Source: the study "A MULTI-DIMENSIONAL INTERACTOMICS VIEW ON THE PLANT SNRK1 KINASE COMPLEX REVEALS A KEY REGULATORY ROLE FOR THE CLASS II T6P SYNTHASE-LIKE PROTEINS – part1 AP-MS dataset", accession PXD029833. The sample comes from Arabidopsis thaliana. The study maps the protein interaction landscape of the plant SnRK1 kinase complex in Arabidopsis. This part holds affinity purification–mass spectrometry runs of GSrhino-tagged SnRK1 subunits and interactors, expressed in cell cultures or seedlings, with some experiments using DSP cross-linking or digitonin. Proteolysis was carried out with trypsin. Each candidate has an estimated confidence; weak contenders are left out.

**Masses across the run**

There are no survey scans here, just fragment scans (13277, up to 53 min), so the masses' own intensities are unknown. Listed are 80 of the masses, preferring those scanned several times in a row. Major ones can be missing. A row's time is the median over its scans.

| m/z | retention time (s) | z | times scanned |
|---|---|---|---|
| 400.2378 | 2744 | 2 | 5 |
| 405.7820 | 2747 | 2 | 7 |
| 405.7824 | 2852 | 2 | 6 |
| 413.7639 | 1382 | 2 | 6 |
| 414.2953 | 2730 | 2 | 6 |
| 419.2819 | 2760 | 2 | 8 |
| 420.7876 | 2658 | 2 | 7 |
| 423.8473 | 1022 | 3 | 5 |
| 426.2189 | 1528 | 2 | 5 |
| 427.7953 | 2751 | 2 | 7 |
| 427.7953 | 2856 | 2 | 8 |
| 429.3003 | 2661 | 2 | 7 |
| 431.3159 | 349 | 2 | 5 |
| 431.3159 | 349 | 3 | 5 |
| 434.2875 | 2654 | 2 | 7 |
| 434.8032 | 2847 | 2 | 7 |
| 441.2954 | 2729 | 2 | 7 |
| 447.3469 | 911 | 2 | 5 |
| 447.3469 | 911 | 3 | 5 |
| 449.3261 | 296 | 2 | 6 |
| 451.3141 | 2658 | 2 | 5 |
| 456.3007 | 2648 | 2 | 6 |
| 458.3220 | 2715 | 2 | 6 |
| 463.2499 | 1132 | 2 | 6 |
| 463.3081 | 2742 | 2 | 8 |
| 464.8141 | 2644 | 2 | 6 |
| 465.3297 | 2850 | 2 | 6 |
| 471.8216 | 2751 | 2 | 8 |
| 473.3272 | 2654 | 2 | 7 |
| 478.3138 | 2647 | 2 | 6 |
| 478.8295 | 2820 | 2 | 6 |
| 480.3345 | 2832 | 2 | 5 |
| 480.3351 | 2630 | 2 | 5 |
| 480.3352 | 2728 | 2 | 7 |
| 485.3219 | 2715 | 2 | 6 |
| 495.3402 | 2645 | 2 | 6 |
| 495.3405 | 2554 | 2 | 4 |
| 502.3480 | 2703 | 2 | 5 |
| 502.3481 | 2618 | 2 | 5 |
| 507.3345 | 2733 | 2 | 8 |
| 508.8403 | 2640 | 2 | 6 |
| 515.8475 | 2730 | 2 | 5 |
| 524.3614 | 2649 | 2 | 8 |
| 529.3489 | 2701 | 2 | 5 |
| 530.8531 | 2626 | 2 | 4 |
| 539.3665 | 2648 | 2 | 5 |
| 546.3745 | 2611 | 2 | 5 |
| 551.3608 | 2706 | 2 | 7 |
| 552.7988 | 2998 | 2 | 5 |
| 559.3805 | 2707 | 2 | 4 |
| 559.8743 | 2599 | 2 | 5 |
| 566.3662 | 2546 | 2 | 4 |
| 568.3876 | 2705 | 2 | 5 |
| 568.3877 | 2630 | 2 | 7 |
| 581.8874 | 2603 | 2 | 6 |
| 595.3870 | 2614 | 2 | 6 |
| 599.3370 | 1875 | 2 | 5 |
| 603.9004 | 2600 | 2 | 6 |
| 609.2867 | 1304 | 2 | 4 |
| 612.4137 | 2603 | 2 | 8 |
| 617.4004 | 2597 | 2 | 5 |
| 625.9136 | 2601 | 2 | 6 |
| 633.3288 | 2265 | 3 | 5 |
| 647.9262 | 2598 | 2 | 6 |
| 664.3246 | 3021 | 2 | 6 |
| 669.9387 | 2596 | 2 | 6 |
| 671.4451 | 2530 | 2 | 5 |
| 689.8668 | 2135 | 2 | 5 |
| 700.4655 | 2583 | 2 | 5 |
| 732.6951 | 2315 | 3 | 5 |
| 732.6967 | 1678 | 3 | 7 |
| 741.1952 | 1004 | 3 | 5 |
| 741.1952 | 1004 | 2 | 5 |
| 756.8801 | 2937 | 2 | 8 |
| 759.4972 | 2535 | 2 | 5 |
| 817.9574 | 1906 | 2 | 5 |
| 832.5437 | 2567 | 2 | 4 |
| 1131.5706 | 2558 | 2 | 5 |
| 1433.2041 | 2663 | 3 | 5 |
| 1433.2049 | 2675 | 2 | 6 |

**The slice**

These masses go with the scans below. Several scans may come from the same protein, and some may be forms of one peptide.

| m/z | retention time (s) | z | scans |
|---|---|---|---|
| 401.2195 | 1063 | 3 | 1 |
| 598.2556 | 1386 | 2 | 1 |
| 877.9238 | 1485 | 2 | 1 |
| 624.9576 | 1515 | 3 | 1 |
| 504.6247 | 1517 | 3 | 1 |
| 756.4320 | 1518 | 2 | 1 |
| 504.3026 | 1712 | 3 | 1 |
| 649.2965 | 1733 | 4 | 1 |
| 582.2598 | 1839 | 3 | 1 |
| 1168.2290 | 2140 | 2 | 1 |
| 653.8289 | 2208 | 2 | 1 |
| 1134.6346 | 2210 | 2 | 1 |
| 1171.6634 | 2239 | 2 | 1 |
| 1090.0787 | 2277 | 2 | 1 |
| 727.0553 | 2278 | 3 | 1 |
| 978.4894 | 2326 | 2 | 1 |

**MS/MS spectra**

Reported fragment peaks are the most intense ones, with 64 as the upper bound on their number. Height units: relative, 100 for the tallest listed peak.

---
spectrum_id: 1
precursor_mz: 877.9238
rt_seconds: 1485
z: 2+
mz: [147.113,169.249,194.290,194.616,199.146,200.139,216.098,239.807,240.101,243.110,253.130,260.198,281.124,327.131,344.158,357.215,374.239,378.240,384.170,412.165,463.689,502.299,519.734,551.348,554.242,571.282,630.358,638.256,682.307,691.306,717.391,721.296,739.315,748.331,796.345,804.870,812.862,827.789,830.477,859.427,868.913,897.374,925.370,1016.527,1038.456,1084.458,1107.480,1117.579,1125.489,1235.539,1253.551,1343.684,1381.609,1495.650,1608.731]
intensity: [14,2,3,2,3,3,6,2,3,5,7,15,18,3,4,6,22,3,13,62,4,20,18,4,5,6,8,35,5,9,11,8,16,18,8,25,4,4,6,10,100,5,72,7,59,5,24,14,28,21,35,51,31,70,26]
First choice: HE[Methyl]MPETGELSQQNIK
Est. probability: 90%
Runners-up: none
Source protein: Zinc finger CCCH domain-containing protein 4 (At1g07360, Q9LNV5) (or a close relative)
Fragment matches: 147.113 y(1)+ | 216.098 internal-SQ | 243.110 internal-QN | 253.130 a(2)+ | 260.198 y(2)+ | 281.124 b(2)+ | 344.158 internal-SQQ | 357.215 y(3)-NH3+ | 374.239 y(3)+ | 384.170 a(3)+ | 412.165 b(3)+ | 502.299 y(4)+ | 519.734 b(9)++ | 554.242 b(10)-H2O++ | 630.358 y(5)+ | 638.256 b(5)+ | 682.307 b(12)-H2O++ | 691.306 b(12)++ | 717.391 y(6)+ | 721.296 b(6)-H2O+ | 739.315 b(6)+ | 748.331 b(13)++ | 804.870 b(14)++ | 830.477 y(7)+ | 868.913 p-H2O++ | 897.374 a(8)+ | 925.370 b(8)+ | 1016.527 y(9)+ | 1038.456 b(9)+ | 1107.480 b(10)-H2O+ | 1117.579 y(10)+ | 1125.489 b(10)+ | 1235.539 b(11)-H2O+ | 1253.551 b(11)+ | 1343.684 y(12)+ | 1381.609 b(12)+ | 1495.650 b(13)+ | 1608.731 b(14)+

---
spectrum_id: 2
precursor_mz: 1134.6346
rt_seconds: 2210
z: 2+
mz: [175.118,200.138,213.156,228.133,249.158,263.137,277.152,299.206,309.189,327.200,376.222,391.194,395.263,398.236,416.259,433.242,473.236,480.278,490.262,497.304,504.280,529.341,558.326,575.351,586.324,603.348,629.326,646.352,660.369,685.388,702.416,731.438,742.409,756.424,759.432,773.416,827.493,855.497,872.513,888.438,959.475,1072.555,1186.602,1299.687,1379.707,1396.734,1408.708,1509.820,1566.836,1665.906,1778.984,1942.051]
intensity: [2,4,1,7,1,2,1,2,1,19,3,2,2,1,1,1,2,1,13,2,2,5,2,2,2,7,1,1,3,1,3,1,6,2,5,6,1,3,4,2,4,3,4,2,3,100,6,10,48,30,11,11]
First choice: NLVYIVGLPLNLADEDLLQR
Est. probability: 99%
Runners-up: none
Source protein: Uncharacterized protein (At3g45630, A0A654FD35)
Fragment matches: 175.118 y(1)+ | 200.138 a(2)+ | 213.156 internal-LV | 228.133 b(2)+ | 249.158 internal-YI-CO | 263.137 internal-VY | 277.152 internal-YI | 299.206 a(3)+ | 309.189 b(3)-H2O+ | 327.200 b(3)+ | 376.222 internal-LVY | 416.259 y(3)+ | 433.242 internal-YIVG | 473.236 b(4)-NH3+ | 490.262 b(4)+ | 529.341 y(4)+ | 575.351 a(5)+ | 586.324 b(5)-NH3+ | 603.348 b(5)+ | 685.388 b(6)-NH3+ | 702.416 b(6)+ | 731.438 a(7)+ | 742.409 b(7)-NH3+ | 759.432 b(7)+ | 773.416 y(6)+ | 855.497 b(8)-NH3+ | 872.513 b(8)+ | 888.438 y(7)+ | 959.475 y(8)+ | 1072.555 y(9)+ | 1186.602 y(10)+ | 1299.687 y(11)+ | 1379.707 y(12)-NH3+ | 1396.734 y(12)+ | 1509.820 y(13)+ | 1566.836 y(14)+ | 1665.906 y(15)+ | 1778.984 y(16)+ | 1942.051 y(17)+

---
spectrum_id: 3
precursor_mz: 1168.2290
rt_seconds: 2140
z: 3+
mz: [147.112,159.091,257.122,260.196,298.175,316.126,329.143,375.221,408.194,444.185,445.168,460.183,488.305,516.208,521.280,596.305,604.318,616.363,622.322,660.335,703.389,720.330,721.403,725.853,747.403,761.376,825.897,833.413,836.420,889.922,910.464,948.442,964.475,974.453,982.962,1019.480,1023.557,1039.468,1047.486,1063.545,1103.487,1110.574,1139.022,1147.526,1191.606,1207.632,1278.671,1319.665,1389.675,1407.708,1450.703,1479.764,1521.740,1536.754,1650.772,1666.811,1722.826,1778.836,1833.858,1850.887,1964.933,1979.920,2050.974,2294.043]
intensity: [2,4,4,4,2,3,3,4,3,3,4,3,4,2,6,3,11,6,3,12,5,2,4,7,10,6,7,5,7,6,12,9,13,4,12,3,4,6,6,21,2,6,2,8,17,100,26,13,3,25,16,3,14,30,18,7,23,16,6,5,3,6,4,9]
First choice: NVHGITVDQVQQMAEQWEEAPSLYMQLDIK picked at isotope +2
Est. probability: 90%
Runners-up: none
Source protein: hypothetical protein (At5g62760, A0A654GDK5)
Fragment matches: 147.112 y(1)+ | 159.091 imm W | 257.122 internal-QQ | 260.196 y(2)+ | 298.175 internal-PSL | 316.126 internal-WE | 329.143 internal-AEQ | 375.221 y(3)+ | 408.194 b(4)+ | 444.185 internal-EQW | 445.168 internal-WEE | 460.183 internal-QMAE | 488.305 y(4)+ | 516.208 internal-WEEA | 521.280 b(5)+ | 596.305 b(11)++ | 604.318 y(10)++ | 616.363 y(5)+ | 622.322 b(6)+ | 660.335 b(12)++ | 703.389 b(7)-H2O+ | 720.330 internal-PSLYMQ | 721.403 b(7)+ | 725.853 b(13)++ | 747.403 y(6)+ | 761.376 b(14)++ | 825.897 b(15)++ | 836.420 b(8)+ | 889.922 b(16)++ | 910.464 y(7)+ | 964.475 b(9)+ | 974.453 b(17)-NH3++ | 982.962 b(17)++ | 1023.557 y(8)+ | 1047.486 b(18)++ | 1063.545 b(10)+ | 1103.487 b(19)-NH3++ | 1110.574 y(9)+ | 1139.022 b(20)-NH3++ | 1147.526 b(20)++ | 1191.606 b(11)+ | 1207.632 y(10)+ | 1278.671 y(11)+ | 1319.665 b(12)+ | 1407.708 y(12)+ | 1450.703 b(13)+ | 1521.740 b(14)+ | 1536.754 y(13)+ | 1650.772 b(15)+ | 1722.826 y(14)+ | 1778.836 b(16)+ | 1833.858 y(15)-NH3+ | 1850.887 y(15)+ | 1964.933 b(17)+ | 1979.920 y(16)+ | 2050.974 y(17)+ | 2294.043 b(20)+

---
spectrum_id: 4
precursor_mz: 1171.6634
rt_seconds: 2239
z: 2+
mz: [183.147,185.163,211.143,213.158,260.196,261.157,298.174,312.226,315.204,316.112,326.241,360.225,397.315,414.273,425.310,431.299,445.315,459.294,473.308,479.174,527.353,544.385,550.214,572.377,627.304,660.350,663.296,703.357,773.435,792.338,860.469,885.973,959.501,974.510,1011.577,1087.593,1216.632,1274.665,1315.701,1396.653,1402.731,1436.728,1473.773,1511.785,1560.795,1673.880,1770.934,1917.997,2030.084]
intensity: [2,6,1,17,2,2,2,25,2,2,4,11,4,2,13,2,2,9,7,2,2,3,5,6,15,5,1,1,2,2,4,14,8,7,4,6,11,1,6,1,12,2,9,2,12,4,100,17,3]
First choice: VIVLFPLSASVELNSLGEDVLK
Est. probability: 99%
Runners-up: none
Source protein: F7F22.4 (Q9SHN6)
Fragment matches: 183.147 internal-PL-CO | 185.163 a(2)+ | 211.143 internal-PL | 213.158 b(2)+ | 260.196 y(2)+ | 261.157 internal-LF | 298.174 internal-PLS | 312.226 b(3)+ | 326.241 internal-IVL | 360.225 internal-VLF | 397.315 a(4)+ | 425.310 b(4)+ | 473.308 internal-IVLF | 544.385 a(5)+ | 572.377 b(5)+ | 660.350 y(6)+ | 773.435 y(7)+ | 860.469 y(8)+ | 885.973 y(17)++ | 959.501 y(18)++ | 974.510 y(9)+ | 1087.593 y(10)+ | 1216.632 y(11)+ | 1315.701 y(12)+ | 1402.731 y(13)+ | 1473.773 y(14)+ | 1560.795 y(15)+ | 1673.880 y(16)+ | 1770.934 y(17)+ | 1917.997 y(18)+

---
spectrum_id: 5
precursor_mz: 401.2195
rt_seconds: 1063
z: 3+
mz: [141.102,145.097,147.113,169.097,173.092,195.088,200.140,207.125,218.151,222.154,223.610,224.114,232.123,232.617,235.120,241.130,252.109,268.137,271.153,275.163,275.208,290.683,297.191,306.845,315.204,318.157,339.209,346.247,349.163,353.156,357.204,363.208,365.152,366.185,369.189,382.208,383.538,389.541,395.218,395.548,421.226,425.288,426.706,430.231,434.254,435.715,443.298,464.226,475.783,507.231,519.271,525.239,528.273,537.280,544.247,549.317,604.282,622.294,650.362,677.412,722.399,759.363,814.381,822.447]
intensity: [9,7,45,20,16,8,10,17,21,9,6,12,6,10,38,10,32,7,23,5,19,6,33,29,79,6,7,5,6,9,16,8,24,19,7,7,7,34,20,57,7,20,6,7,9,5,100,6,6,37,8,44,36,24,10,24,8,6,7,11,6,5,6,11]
First choice: GGHTATPHPAKK
Est. probability: 99%
Runners-up: none
Source protein: Histone deacetylase HDT2 (HDT2, Q56WH4)
Fragment matches: 141.102 internal-PA-CO | 145.097 internal-TA-CO | 147.113 y(1)+ | 169.097 internal-PA | 173.092 internal-TA | 195.088 internal-GH | 200.140 internal-AK | 207.125 internal-PH-CO | 222.154 y(4)++ | 224.114 a(3)+ | 235.120 internal-PH | 252.109 b(3)+ | 275.208 y(2)+ | 290.683 y(5)++ | 297.191 internal-PAK | 339.209 y(6)++ | 346.247 y(3)+ | 353.156 b(4)+ | 363.208 y(10)+++ | 395.218 p-H2O+++ | 395.548 p-NH3+++ | 425.288 y(4)-H2O+ | 434.254 internal-HPAK | 443.298 y(4)+ | 464.226 b(10)++ | 507.231 b(6)-H2O+ | 519.271 b(11)-H2O++ | 525.239 b(6)+ | 528.273 b(11)++ | 604.282 b(7)-H2O+ | 622.294 b(7)+ | 677.412 y(6)+ | 759.363 b(8)+

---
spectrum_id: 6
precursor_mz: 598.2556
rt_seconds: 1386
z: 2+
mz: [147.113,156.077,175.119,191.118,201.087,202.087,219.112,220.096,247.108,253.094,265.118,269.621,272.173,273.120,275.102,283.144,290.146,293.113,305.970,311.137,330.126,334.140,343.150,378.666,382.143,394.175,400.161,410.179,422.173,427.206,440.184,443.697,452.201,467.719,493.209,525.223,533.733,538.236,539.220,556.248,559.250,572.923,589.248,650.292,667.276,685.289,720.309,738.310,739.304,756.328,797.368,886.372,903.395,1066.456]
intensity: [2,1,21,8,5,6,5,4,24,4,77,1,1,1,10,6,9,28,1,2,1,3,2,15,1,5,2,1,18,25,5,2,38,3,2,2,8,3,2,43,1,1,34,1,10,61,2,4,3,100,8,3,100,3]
First choice: EYFAEEHDR
Est. probability: 99%
Runners-up: none
Source protein: Zinc finger CCCH domain-containing protein 4 (At1g07360, Q9LNV5)
Fragment matches: 175.119 y(1)+ | 191.118 internal-FA-CO | 201.087 internal-AE | 219.112 internal-FA | 253.094 internal-HD | 265.118 a(2)+ | 269.621 y(4)-H2O++ | 273.120 y(2)-NH3+ | 275.102 b(2)-H2O+ | 283.144 internal-YF-CO | 290.146 y(2)+ | 293.113 b(2)+ | 311.137 internal-YF | 334.140 y(5)-H2O++ | 343.150 y(5)++ | 378.666 y(6)++ | 410.179 y(3)-NH3+ | 422.173 b(3)-H2O+ | 427.206 y(3)+ | 440.184 b(3)+ | 452.201 y(7)++ | 493.209 b(4)-H2O+ | 525.223 y(8)-NH3++ | 533.733 y(8)++ | 538.236 y(4)-H2O+ | 539.220 y(4)-NH3+ | 556.248 y(4)+ | 589.248 p-H2O++ | 667.276 y(5)-H2O+ | 685.289 y(5)+ | 738.310 y(6)-H2O+ | 739.304 y(6)-NH3+ | 756.328 y(6)+ | 886.372 y(7)-NH3+ | 903.395 y(7)+ | 1066.456 y(8)+

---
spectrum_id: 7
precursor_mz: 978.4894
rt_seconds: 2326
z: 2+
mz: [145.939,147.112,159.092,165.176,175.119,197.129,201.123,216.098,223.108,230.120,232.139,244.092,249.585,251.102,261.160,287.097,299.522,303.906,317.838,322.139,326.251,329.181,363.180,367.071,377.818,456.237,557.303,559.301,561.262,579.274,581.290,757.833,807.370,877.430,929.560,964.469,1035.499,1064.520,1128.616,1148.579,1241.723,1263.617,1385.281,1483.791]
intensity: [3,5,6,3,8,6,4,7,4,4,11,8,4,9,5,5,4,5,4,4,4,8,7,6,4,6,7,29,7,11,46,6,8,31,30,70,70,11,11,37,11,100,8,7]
First choice: no confident match

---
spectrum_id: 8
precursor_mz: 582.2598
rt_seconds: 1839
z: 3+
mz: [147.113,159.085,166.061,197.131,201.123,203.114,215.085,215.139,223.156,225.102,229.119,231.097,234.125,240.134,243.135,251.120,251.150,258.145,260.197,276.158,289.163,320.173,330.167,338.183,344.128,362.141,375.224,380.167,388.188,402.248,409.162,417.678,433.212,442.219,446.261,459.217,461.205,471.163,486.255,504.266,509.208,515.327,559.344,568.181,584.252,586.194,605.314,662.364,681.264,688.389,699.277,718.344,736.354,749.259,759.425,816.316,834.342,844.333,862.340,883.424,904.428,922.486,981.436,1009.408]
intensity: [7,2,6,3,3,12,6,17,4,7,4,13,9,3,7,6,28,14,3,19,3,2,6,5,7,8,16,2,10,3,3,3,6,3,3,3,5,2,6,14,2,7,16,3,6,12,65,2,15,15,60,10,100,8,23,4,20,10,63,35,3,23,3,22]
First choice: IHSMDDYFMTEVEK
Est. probability: 99%
Runners-up: none
Source protein: hypothetical protein (At5g62760, A0A654GDK5)
Fragment matches: 147.113 y(1)+ | 201.123 internal-EV-CO | 223.156 a(2)+ | 229.119 internal-EV | 231.097 internal-TE | 251.150 b(2)+ | 258.145 y(2)-H2O+ | 276.158 y(2)+ | 320.173 b(3)-H2O+ | 330.167 internal-TEV | 338.183 b(3)+ | 344.128 internal-MTE-H2O | 362.141 internal-MTE | 375.224 y(3)+ | 380.167 internal-FMT | 433.212 y(7)-H2O++ | 442.219 y(7)++ | 461.205 internal-MTEV | 471.163 internal-HSMD | 486.255 y(4)-H2O+ | 504.266 y(4)+ | 509.208 internal-FMTE | 584.252 b(5)+ | 605.314 y(5)+ | 681.264 b(6)-H2O+ | 699.277 b(6)+ | 718.344 y(6)-H2O+ | 736.354 y(6)+ | 834.342 a(7)+ | 844.333 b(7)-H2O+ | 862.340 b(7)+ | 883.424 y(7)+ | 1009.408 b(8)+

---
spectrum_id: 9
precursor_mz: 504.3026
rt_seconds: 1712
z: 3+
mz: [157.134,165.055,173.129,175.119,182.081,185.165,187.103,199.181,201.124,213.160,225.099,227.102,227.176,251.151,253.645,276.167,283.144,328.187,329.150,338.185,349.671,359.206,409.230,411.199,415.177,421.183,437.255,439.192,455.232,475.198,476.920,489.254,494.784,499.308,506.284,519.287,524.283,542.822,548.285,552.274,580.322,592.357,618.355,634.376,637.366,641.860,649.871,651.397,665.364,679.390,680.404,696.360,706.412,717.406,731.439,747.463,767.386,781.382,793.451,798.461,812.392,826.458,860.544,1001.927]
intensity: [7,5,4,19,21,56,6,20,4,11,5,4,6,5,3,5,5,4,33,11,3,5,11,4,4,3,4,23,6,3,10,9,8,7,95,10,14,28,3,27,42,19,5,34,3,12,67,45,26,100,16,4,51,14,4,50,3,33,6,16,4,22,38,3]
First choice: VIDVSHLLKPPHR
Est. probability: 99%
Runners-up: none
Source protein: hypothetical protein (At5g62760, A0A654GDK5)
Fragment matches: 175.119 y(1)+ | 185.165 a(2)+ | 199.181 internal-LL-CO | 213.160 b(2)+ | 225.099 internal-SH | 227.176 internal-LL | 251.151 internal-HL | 253.645 y(4)++ | 328.187 b(3)+ | 338.185 internal-SHL | 409.230 y(3)+ | 439.192 internal-DVSH | 489.254 y(4)-NH3+ | 499.308 y(8)++ | 506.284 y(4)+ | 542.822 y(9)++ | 592.357 y(10)++ | 634.376 y(5)+ | 649.871 y(11)++ | 706.412 y(12)++ | 747.463 y(6)+ | 860.544 y(7)+

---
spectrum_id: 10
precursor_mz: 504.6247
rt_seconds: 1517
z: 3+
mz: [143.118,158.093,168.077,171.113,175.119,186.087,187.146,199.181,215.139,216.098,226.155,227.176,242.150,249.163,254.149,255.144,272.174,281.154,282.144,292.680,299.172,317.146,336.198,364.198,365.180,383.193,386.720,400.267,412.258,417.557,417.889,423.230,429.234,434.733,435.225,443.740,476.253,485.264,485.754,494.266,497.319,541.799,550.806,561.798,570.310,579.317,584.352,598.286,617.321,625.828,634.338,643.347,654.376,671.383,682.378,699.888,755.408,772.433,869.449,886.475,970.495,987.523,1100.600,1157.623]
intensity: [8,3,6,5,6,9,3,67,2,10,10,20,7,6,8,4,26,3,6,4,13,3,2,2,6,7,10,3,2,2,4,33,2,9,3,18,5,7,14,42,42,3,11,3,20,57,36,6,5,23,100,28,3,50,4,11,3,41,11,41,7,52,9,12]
First choice: LLQGLTNTSSPKPR
Est. probability: 99%
Runners-up: none
Source protein: alpha,alpha-trehalose-phosphate synthase (UDP-forming) (AT9943_LOCUS4232, A0A7G2E345)
Fragment matches: 143.118 internal-GL-CO | 158.093 y(1)-NH3+ | 171.113 internal-GL | 175.119 y(1)+ | 186.087 internal-QG | 187.146 internal-LT-CO | 199.181 a(2)+ | 215.139 internal-LT | 216.098 internal-TN | 226.155 internal-PK | 227.176 b(2)+ | 242.150 internal-LQ | 249.163 y(4)++ | 255.144 y(2)-NH3+ | 272.174 y(2)+ | 292.680 y(5)++ | 299.172 internal-LQG | 317.146 internal-TNT | 336.198 y(6)++ | 386.720 y(7)++ | 400.267 y(3)+ | 412.258 b(4)+ | 429.234 y(12)+++ | 434.733 y(8)-H2O++ | 435.225 y(8)-NH3++ | 443.740 y(8)++ | 485.264 y(9)-H2O++ | 485.754 y(9)-NH3++ | 494.266 y(9)++ | 497.319 y(4)+ | 541.799 y(10)-H2O++ | 550.806 y(10)++ | 570.310 y(11)-H2O++ | 579.317 y(11)++ | 584.352 y(5)+ | 634.338 y(12)-H2O++ | 643.347 y(12)++ | 671.383 y(6)+ | 699.888 y(13)++ | 755.408 y(7)-NH3+ | 772.433 y(7)+ | 869.449 y(8)-NH3+ | 886.475 y(8)+ | 970.495 y(9)-NH3+ | 987.523 y(9)+ | 1100.600 y(10)+ | 1157.623 y(11)+

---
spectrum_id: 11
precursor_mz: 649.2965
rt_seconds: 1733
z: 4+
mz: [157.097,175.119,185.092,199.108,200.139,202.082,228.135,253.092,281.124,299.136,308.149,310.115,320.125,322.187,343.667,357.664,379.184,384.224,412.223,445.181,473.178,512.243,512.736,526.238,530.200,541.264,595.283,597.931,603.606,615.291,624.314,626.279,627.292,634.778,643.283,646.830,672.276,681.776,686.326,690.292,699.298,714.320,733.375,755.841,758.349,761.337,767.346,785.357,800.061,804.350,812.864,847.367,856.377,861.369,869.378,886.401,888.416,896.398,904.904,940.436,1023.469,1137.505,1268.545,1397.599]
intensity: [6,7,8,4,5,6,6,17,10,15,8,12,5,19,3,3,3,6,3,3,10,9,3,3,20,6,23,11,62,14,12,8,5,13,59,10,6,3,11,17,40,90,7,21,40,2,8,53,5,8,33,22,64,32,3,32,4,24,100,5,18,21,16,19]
First choice: DHGYGLAAPSNIEMNHQYGSEFR picked at isotope +1
Est. probability: 99%
Runners-up: none
Source protein: hypothetical protein (At5g62760, A0A654GDK5)
Fragment matches: 157.097 internal-PS-CO | 175.119 y(1)+ | 185.092 internal-PS | 200.139 internal-NI-CO | 202.082 internal-SN | 228.135 internal-NI | 253.092 b(2)+ | 281.124 internal-PSN-H2O | 299.136 internal-PSN | 310.115 b(3)+ | 322.187 y(2)+ | 357.664 b(7)++ | 445.181 a(4)+ | 473.178 b(4)+ | 530.200 b(5)+ | 541.264 internal-PSNIE | 595.283 y(5)+ | 603.606 y(15)+++ | 615.291 a(6)+ | 634.778 y(10)++ | 643.283 b(6)+ | 686.326 a(7)+ | 690.292 y(11)-H2O++ | 699.298 y(11)++ | 714.320 b(7)+ | 755.841 y(12)++ | 758.349 y(6)+ | 767.346 b(8)-H2O+ | 785.357 b(8)+ | 804.350 y(13)-NH3++ | 812.864 y(13)++ | 847.367 y(14)-H2O++ | 856.377 y(14)++ | 869.378 y(7)-NH3+ | 886.401 y(7)+ | 896.398 y(15)-NH3++ | 904.904 y(15)++ | 1023.469 y(8)+ | 1137.505 y(9)+ | 1268.545 y(10)+ | 1397.599 y(11)+

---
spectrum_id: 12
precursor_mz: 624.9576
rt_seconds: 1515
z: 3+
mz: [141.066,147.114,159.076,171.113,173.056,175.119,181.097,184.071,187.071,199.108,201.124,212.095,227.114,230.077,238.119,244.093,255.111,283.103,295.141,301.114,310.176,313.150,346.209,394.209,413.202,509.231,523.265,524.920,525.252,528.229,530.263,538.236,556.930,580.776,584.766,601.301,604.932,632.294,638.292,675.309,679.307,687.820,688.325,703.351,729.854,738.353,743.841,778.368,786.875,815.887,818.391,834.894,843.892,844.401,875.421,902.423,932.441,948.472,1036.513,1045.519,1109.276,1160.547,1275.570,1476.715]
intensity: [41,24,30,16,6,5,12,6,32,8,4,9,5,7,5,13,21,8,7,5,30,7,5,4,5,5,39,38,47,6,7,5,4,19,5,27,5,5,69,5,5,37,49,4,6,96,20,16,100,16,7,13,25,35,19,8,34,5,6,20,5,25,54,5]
First choice: ADGGPTVDDLGHHAGYYK
Est. probability: 99%
Runners-up: none
Source protein: Serine carboxypeptidase-like 49 (SCPL49, P32826)
Fragment matches: 147.114 y(1)+ | 159.076 a(2)+ | 171.113 internal-LG | 173.056 internal-DG | 181.097 internal-PT-H2O | 187.071 b(2)+ | 199.108 internal-PT | 201.124 internal-TV | 230.077 internal-DGG | 244.093 b(3)+ | 283.103 b(4)-H2O+ | 301.114 b(4)+ | 310.176 y(2)+ | 313.150 internal-GGPT | 413.202 internal-PTVD | 523.265 y(9)++ | 528.229 internal-PTVDD | 530.263 y(4)+ | 580.776 y(10)++ | 601.301 y(5)+ | 638.292 y(11)++ | 679.307 y(12)-NH3++ | 687.820 y(12)++ | 688.325 y(12)++ iso1 | 738.353 y(6)+ | 778.368 y(14)-NH3++ | 786.875 y(14)++ | 834.894 y(16)-H2O++ | 843.892 y(16)++ | 875.421 y(7)+ | 932.441 y(8)+ | 1045.519 y(9)+ | 1160.547 y(10)+ | 1275.570 y(11)+

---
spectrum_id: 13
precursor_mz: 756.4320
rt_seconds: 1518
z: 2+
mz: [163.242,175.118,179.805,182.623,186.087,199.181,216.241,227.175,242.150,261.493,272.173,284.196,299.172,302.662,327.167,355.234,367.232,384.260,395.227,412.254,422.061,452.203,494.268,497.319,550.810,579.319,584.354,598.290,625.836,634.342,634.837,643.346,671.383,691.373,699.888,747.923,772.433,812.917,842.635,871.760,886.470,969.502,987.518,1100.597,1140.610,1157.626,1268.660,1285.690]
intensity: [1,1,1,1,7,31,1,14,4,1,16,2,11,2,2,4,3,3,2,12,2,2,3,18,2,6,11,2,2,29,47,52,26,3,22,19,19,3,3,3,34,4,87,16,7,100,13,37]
The same neutral mass as scan 10, at another charge and at about the same time. The peaks in common include that scan's y(9)+, y(9)++, y(10)+, y(10)++, y(11)+, y(11)++, y(12)++ and y(13)++.
First choice: LLQGLTNTSSPKPR
Est. probability: 99%
Runners-up: none
Source protein: alpha,alpha-trehalose-phosphate synthase (UDP-forming) (AT9943_LOCUS4232, A0A7G2E345)
Fragment matches: 175.118 y(1)+ | 186.087 internal-QG | 199.181 a(2)+ | 227.175 b(2)+ | 242.150 internal-LQ | 272.173 y(2)+ | 299.172 internal-LQG | 355.234 b(3)+ | 384.260 a(4)+ | 395.227 b(4)-NH3+ | 412.254 b(4)+ | 494.268 y(9)++ | 497.319 y(4)+ | 550.810 y(10)++ | 579.319 y(11)++ | 584.354 y(5)+ | 634.342 y(12)-H2O++ | 634.837 y(12)-NH3++ | 643.346 y(12)++ | 671.383 y(6)+ | 691.373 y(13)-NH3++ | 699.888 y(13)++ | 747.923 p-NH3++ | 772.433 y(7)+ | 886.470 y(8)+ | 969.502 y(9)-H2O+ | 987.518 y(9)+ | 1100.597 y(10)+ | 1140.610 y(11)-NH3+ | 1157.626 y(11)+ | 1268.660 y(12)-NH3+ | 1285.690 y(12)+

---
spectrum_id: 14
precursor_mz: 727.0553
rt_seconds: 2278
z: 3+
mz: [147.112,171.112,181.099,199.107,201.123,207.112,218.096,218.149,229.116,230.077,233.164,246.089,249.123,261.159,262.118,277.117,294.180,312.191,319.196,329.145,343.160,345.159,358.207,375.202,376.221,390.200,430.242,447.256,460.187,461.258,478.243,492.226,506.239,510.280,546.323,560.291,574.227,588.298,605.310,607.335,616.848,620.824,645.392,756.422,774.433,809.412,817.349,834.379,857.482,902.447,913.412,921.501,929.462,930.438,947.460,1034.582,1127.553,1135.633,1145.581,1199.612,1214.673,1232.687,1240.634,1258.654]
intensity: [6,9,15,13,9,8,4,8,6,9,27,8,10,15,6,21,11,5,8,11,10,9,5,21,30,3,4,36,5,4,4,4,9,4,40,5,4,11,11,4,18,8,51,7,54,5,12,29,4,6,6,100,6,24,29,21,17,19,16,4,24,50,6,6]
First choice: LFNMVNDLPTIFEVVAGTAK
Est. probability: 99%
Runners-up: none
Source protein: PHD finger protein ALFIN-LIKE 4 (AL4, O81488)
Fragment matches: 147.112 y(1)+ | 171.112 internal-VA | 181.099 internal-PT-H2O | 199.107 internal-PT | 201.123 y(2)-NH3+ | 218.096 internal-NM-CO | 218.149 y(2)+ | 229.116 internal-DL | 230.077 internal-ND | 233.164 a(2)+ | 246.089 internal-NM | 249.123 internal-FE-CO | 261.159 b(2)+ | 262.118 internal-FN | 277.117 internal-FE | 294.180 internal-LPT-H2O | 312.191 internal-LPT | 319.196 y(3)+ | 329.145 internal-VND | 343.160 internal-NDL | 345.159 internal-NMV | 358.207 y(4)-H2O+ | 375.202 b(3)+ | 376.221 y(4)+ | 390.200 internal-IFE | 447.256 y(5)+ | 460.187 internal-MVND | 461.258 y(9)++ | 492.226 internal-FNMV | 506.239 b(4)+ | 546.323 y(6)+ | 588.298 internal-PTIFE | 605.310 b(5)+ | 616.848 y(12)++ | 645.392 y(7)+ | 756.422 y(8)-H2O+ | 774.433 y(8)+ | 817.349 b(7)-NH3+ | 834.379 b(7)+ | 921.501 y(9)+ | 929.462 b(8)-H2O+ | 930.438 b(8)-NH3+ | 947.460 b(8)+ | 1034.582 y(10)+ | 1127.553 b(10)-H2O+ | 1135.633 y(11)+ | 1214.673 y(12)-H2O+ | 1232.687 y(12)+ | 1240.634 b(11)-H2O+ | 1258.654 b(11)+

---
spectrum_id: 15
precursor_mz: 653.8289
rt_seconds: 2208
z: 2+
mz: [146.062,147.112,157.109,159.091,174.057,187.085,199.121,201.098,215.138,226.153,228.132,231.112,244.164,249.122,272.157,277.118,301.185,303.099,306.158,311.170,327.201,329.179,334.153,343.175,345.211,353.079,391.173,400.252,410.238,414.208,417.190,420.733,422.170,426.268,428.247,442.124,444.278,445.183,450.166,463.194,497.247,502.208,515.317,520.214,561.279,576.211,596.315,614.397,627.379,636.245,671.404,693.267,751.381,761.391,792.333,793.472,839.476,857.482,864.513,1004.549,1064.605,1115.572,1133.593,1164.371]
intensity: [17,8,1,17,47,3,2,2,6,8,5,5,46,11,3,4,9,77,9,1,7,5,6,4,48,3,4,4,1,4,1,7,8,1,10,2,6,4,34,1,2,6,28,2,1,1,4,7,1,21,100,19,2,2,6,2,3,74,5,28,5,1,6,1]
First choice: [Acetyl]-MEFWGVAVTPK
Est. probability: 99%
Runners-up: none
Source protein: Histone deacetylase HDT2 (HDT2, Q56WH4)
Fragment matches: 146.062 a(1)+ | 147.112 y(1)+ | 159.091 imm W | 174.057 b(1)+ | 226.153 y(2)-H2O+ | 228.132 internal-GVA | 244.164 y(2)+ | 249.122 internal-EF-CO | 272.157 internal-AVT | 277.118 internal-EF | 303.099 b(2)+ | 306.158 internal-FW-CO | 327.201 y(3)-H2O+ | 334.153 internal-FW | 343.175 internal-WGV | 345.211 y(3)+ | 391.173 internal-FWG | 414.208 internal-WGVA | 420.733 y(8)-NH3++ | 422.170 a(3)+ | 426.268 y(4)-H2O+ | 444.278 y(4)+ | 445.183 internal-EFW-H2O | 450.166 b(3)+ | 463.194 internal-EFW | 515.317 y(5)+ | 520.214 internal-EFWG | 636.245 b(4)+ | 671.404 y(7)+ | 693.267 b(5)+ | 792.333 b(6)+ | 839.476 y(8)-H2O+ | 857.482 y(8)+ | 1004.549 y(9)+ | 1115.572 y(10)-H2O+ | 1133.593 y(10)+

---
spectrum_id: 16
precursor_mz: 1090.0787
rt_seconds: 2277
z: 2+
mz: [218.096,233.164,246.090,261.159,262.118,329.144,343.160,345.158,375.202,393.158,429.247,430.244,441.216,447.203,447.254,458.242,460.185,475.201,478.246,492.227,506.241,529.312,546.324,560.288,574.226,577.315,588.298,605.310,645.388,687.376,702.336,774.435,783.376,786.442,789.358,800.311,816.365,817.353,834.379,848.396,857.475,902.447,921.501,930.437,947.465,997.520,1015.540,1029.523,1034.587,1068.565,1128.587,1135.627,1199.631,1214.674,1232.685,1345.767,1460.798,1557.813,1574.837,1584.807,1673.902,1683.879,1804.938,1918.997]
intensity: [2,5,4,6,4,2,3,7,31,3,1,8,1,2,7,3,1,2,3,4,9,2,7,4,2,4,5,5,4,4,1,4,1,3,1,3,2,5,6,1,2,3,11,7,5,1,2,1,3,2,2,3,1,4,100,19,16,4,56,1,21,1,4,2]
Same neutral mass as scan 14, at another charge and at about the same time. Shared peaks include scan 14's y(5)+, y(6)+, y(7)+, y(8)+, y(9)+, y(10)+, y(11)+ and y(12)+.
First choice: LFNMVNDLPTIFEVVAGTAK
Est. probability: 99%
Runners-up: none
Source protein: PHD finger protein ALFIN-LIKE 4 (AL4, O81488)
Fragment matches: 218.096 internal-NM-CO | 233.164 a(2)+ | 246.090 internal-NM | 261.159 b(2)+ | 262.118 internal-FN | 329.144 internal-VND | 343.160 internal-NDL | 345.158 internal-NMV | 375.202 b(3)+ | 393.158 internal-FNM | 429.247 y(5)-H2O+ | 447.254 y(5)+ | 460.185 internal-MVND | 478.246 a(4)+ | 492.227 internal-FNMV | 506.241 b(4)+ | 546.324 y(6)+ | 577.315 a(5)+ | 588.298 internal-PTIFE | 605.310 b(5)+ | 645.388 y(7)+ | 774.435 y(8)+ | 816.365 b(7)-H2O+ | 817.353 b(7)-NH3+ | 834.379 b(7)+ | 921.501 y(9)+ | 930.437 b(8)-NH3+ | 947.465 b(8)+ | 1034.587 y(10)+ | 1135.627 y(11)+ | 1214.674 y(12)-H2O+ | 1232.685 y(12)+ | 1345.767 y(13)+ | 1460.798 y(14)+ | 1557.813 y(15)-NH3+ | 1574.837 y(15)+ | 1673.902 y(16)+ | 1804.938 y(17)+ | 1918.997 y(18)+

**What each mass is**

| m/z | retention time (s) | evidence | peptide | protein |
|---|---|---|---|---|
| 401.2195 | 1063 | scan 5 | GGHTATPHPAKK | HDT2 |
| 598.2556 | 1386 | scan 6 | EYFAEEHDR | At1g07360 |
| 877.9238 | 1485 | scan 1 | HE[Methyl]MPETGELSQQNIK | At1g07360 (or a close relative) |
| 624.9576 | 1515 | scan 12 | ADGGPTVDDLGHHAGYYK | SCPL49 |
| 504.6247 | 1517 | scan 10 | LLQGLTNTSSPKPR | alpha,alpha-trehalose-phosphate synthase (UDP-forming) (A0A7G2E345) |
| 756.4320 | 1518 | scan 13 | LLQGLTNTSSPKPR | alpha,alpha-trehalose-phosphate synthase (UDP-forming) (A0A7G2E345) |
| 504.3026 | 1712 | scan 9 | VIDVSHLLKPPHR | hypothetical protein (A0A654GDK5) |
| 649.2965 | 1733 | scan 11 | DHGYGLAAPSNIEMNHQYGSEFR picked at isotope +1 | hypothetical protein (A0A654GDK5) |
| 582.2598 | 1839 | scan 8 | IHSMDDYFMTEVEK | hypothetical protein (A0A654GDK5) |
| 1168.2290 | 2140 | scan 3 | NVHGITVDQVQQMAEQWEEAPSLYMQLDIK picked at isotope +2 | hypothetical protein (A0A654GDK5) |
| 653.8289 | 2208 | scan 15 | [Acetyl]-MEFWGVAVTPK | HDT2 |
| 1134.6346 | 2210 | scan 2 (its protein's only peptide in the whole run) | NLVYIVGLPLNLADEDLLQR | Uncharacterized protein (A0A654FD35) (rests on one peptide) |
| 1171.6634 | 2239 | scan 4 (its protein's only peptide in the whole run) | VIVLFPLSASVELNSLGEDVLK | F7F22.4 (Q9SHN6) (rests on one peptide) |
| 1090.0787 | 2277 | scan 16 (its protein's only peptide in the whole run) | LFNMVNDLPTIFEVVAGTAK | AL4 (rests on one peptide) |
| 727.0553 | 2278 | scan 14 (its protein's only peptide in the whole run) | LFNMVNDLPTIFEVVAGTAK | AL4 (rests on one peptide) |
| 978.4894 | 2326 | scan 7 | no label | - |

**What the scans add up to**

- Scans 1 and 6: 2 peptides of Zinc finger CCCH domain-containing protein 4 (At1g07360, Q9LNV5). These scans cover residues 116-124 and 181-195 of its 481 residues. 1 of the peptides could also come from a close relative.
- Scans 3, 8, 9 and 11: 4 peptides of hypothetical protein (At5g62760, A0A654GDK5). These scans cover residues 148-170, 258-270, 310-323 and 421-450 of its 644 residues.
- Scans 5 and 15: 2 peptides of Histone deacetylase HDT2 (HDT2, Q56WH4). These scans cover residues 1-11 and 244-255 of its 306 residues.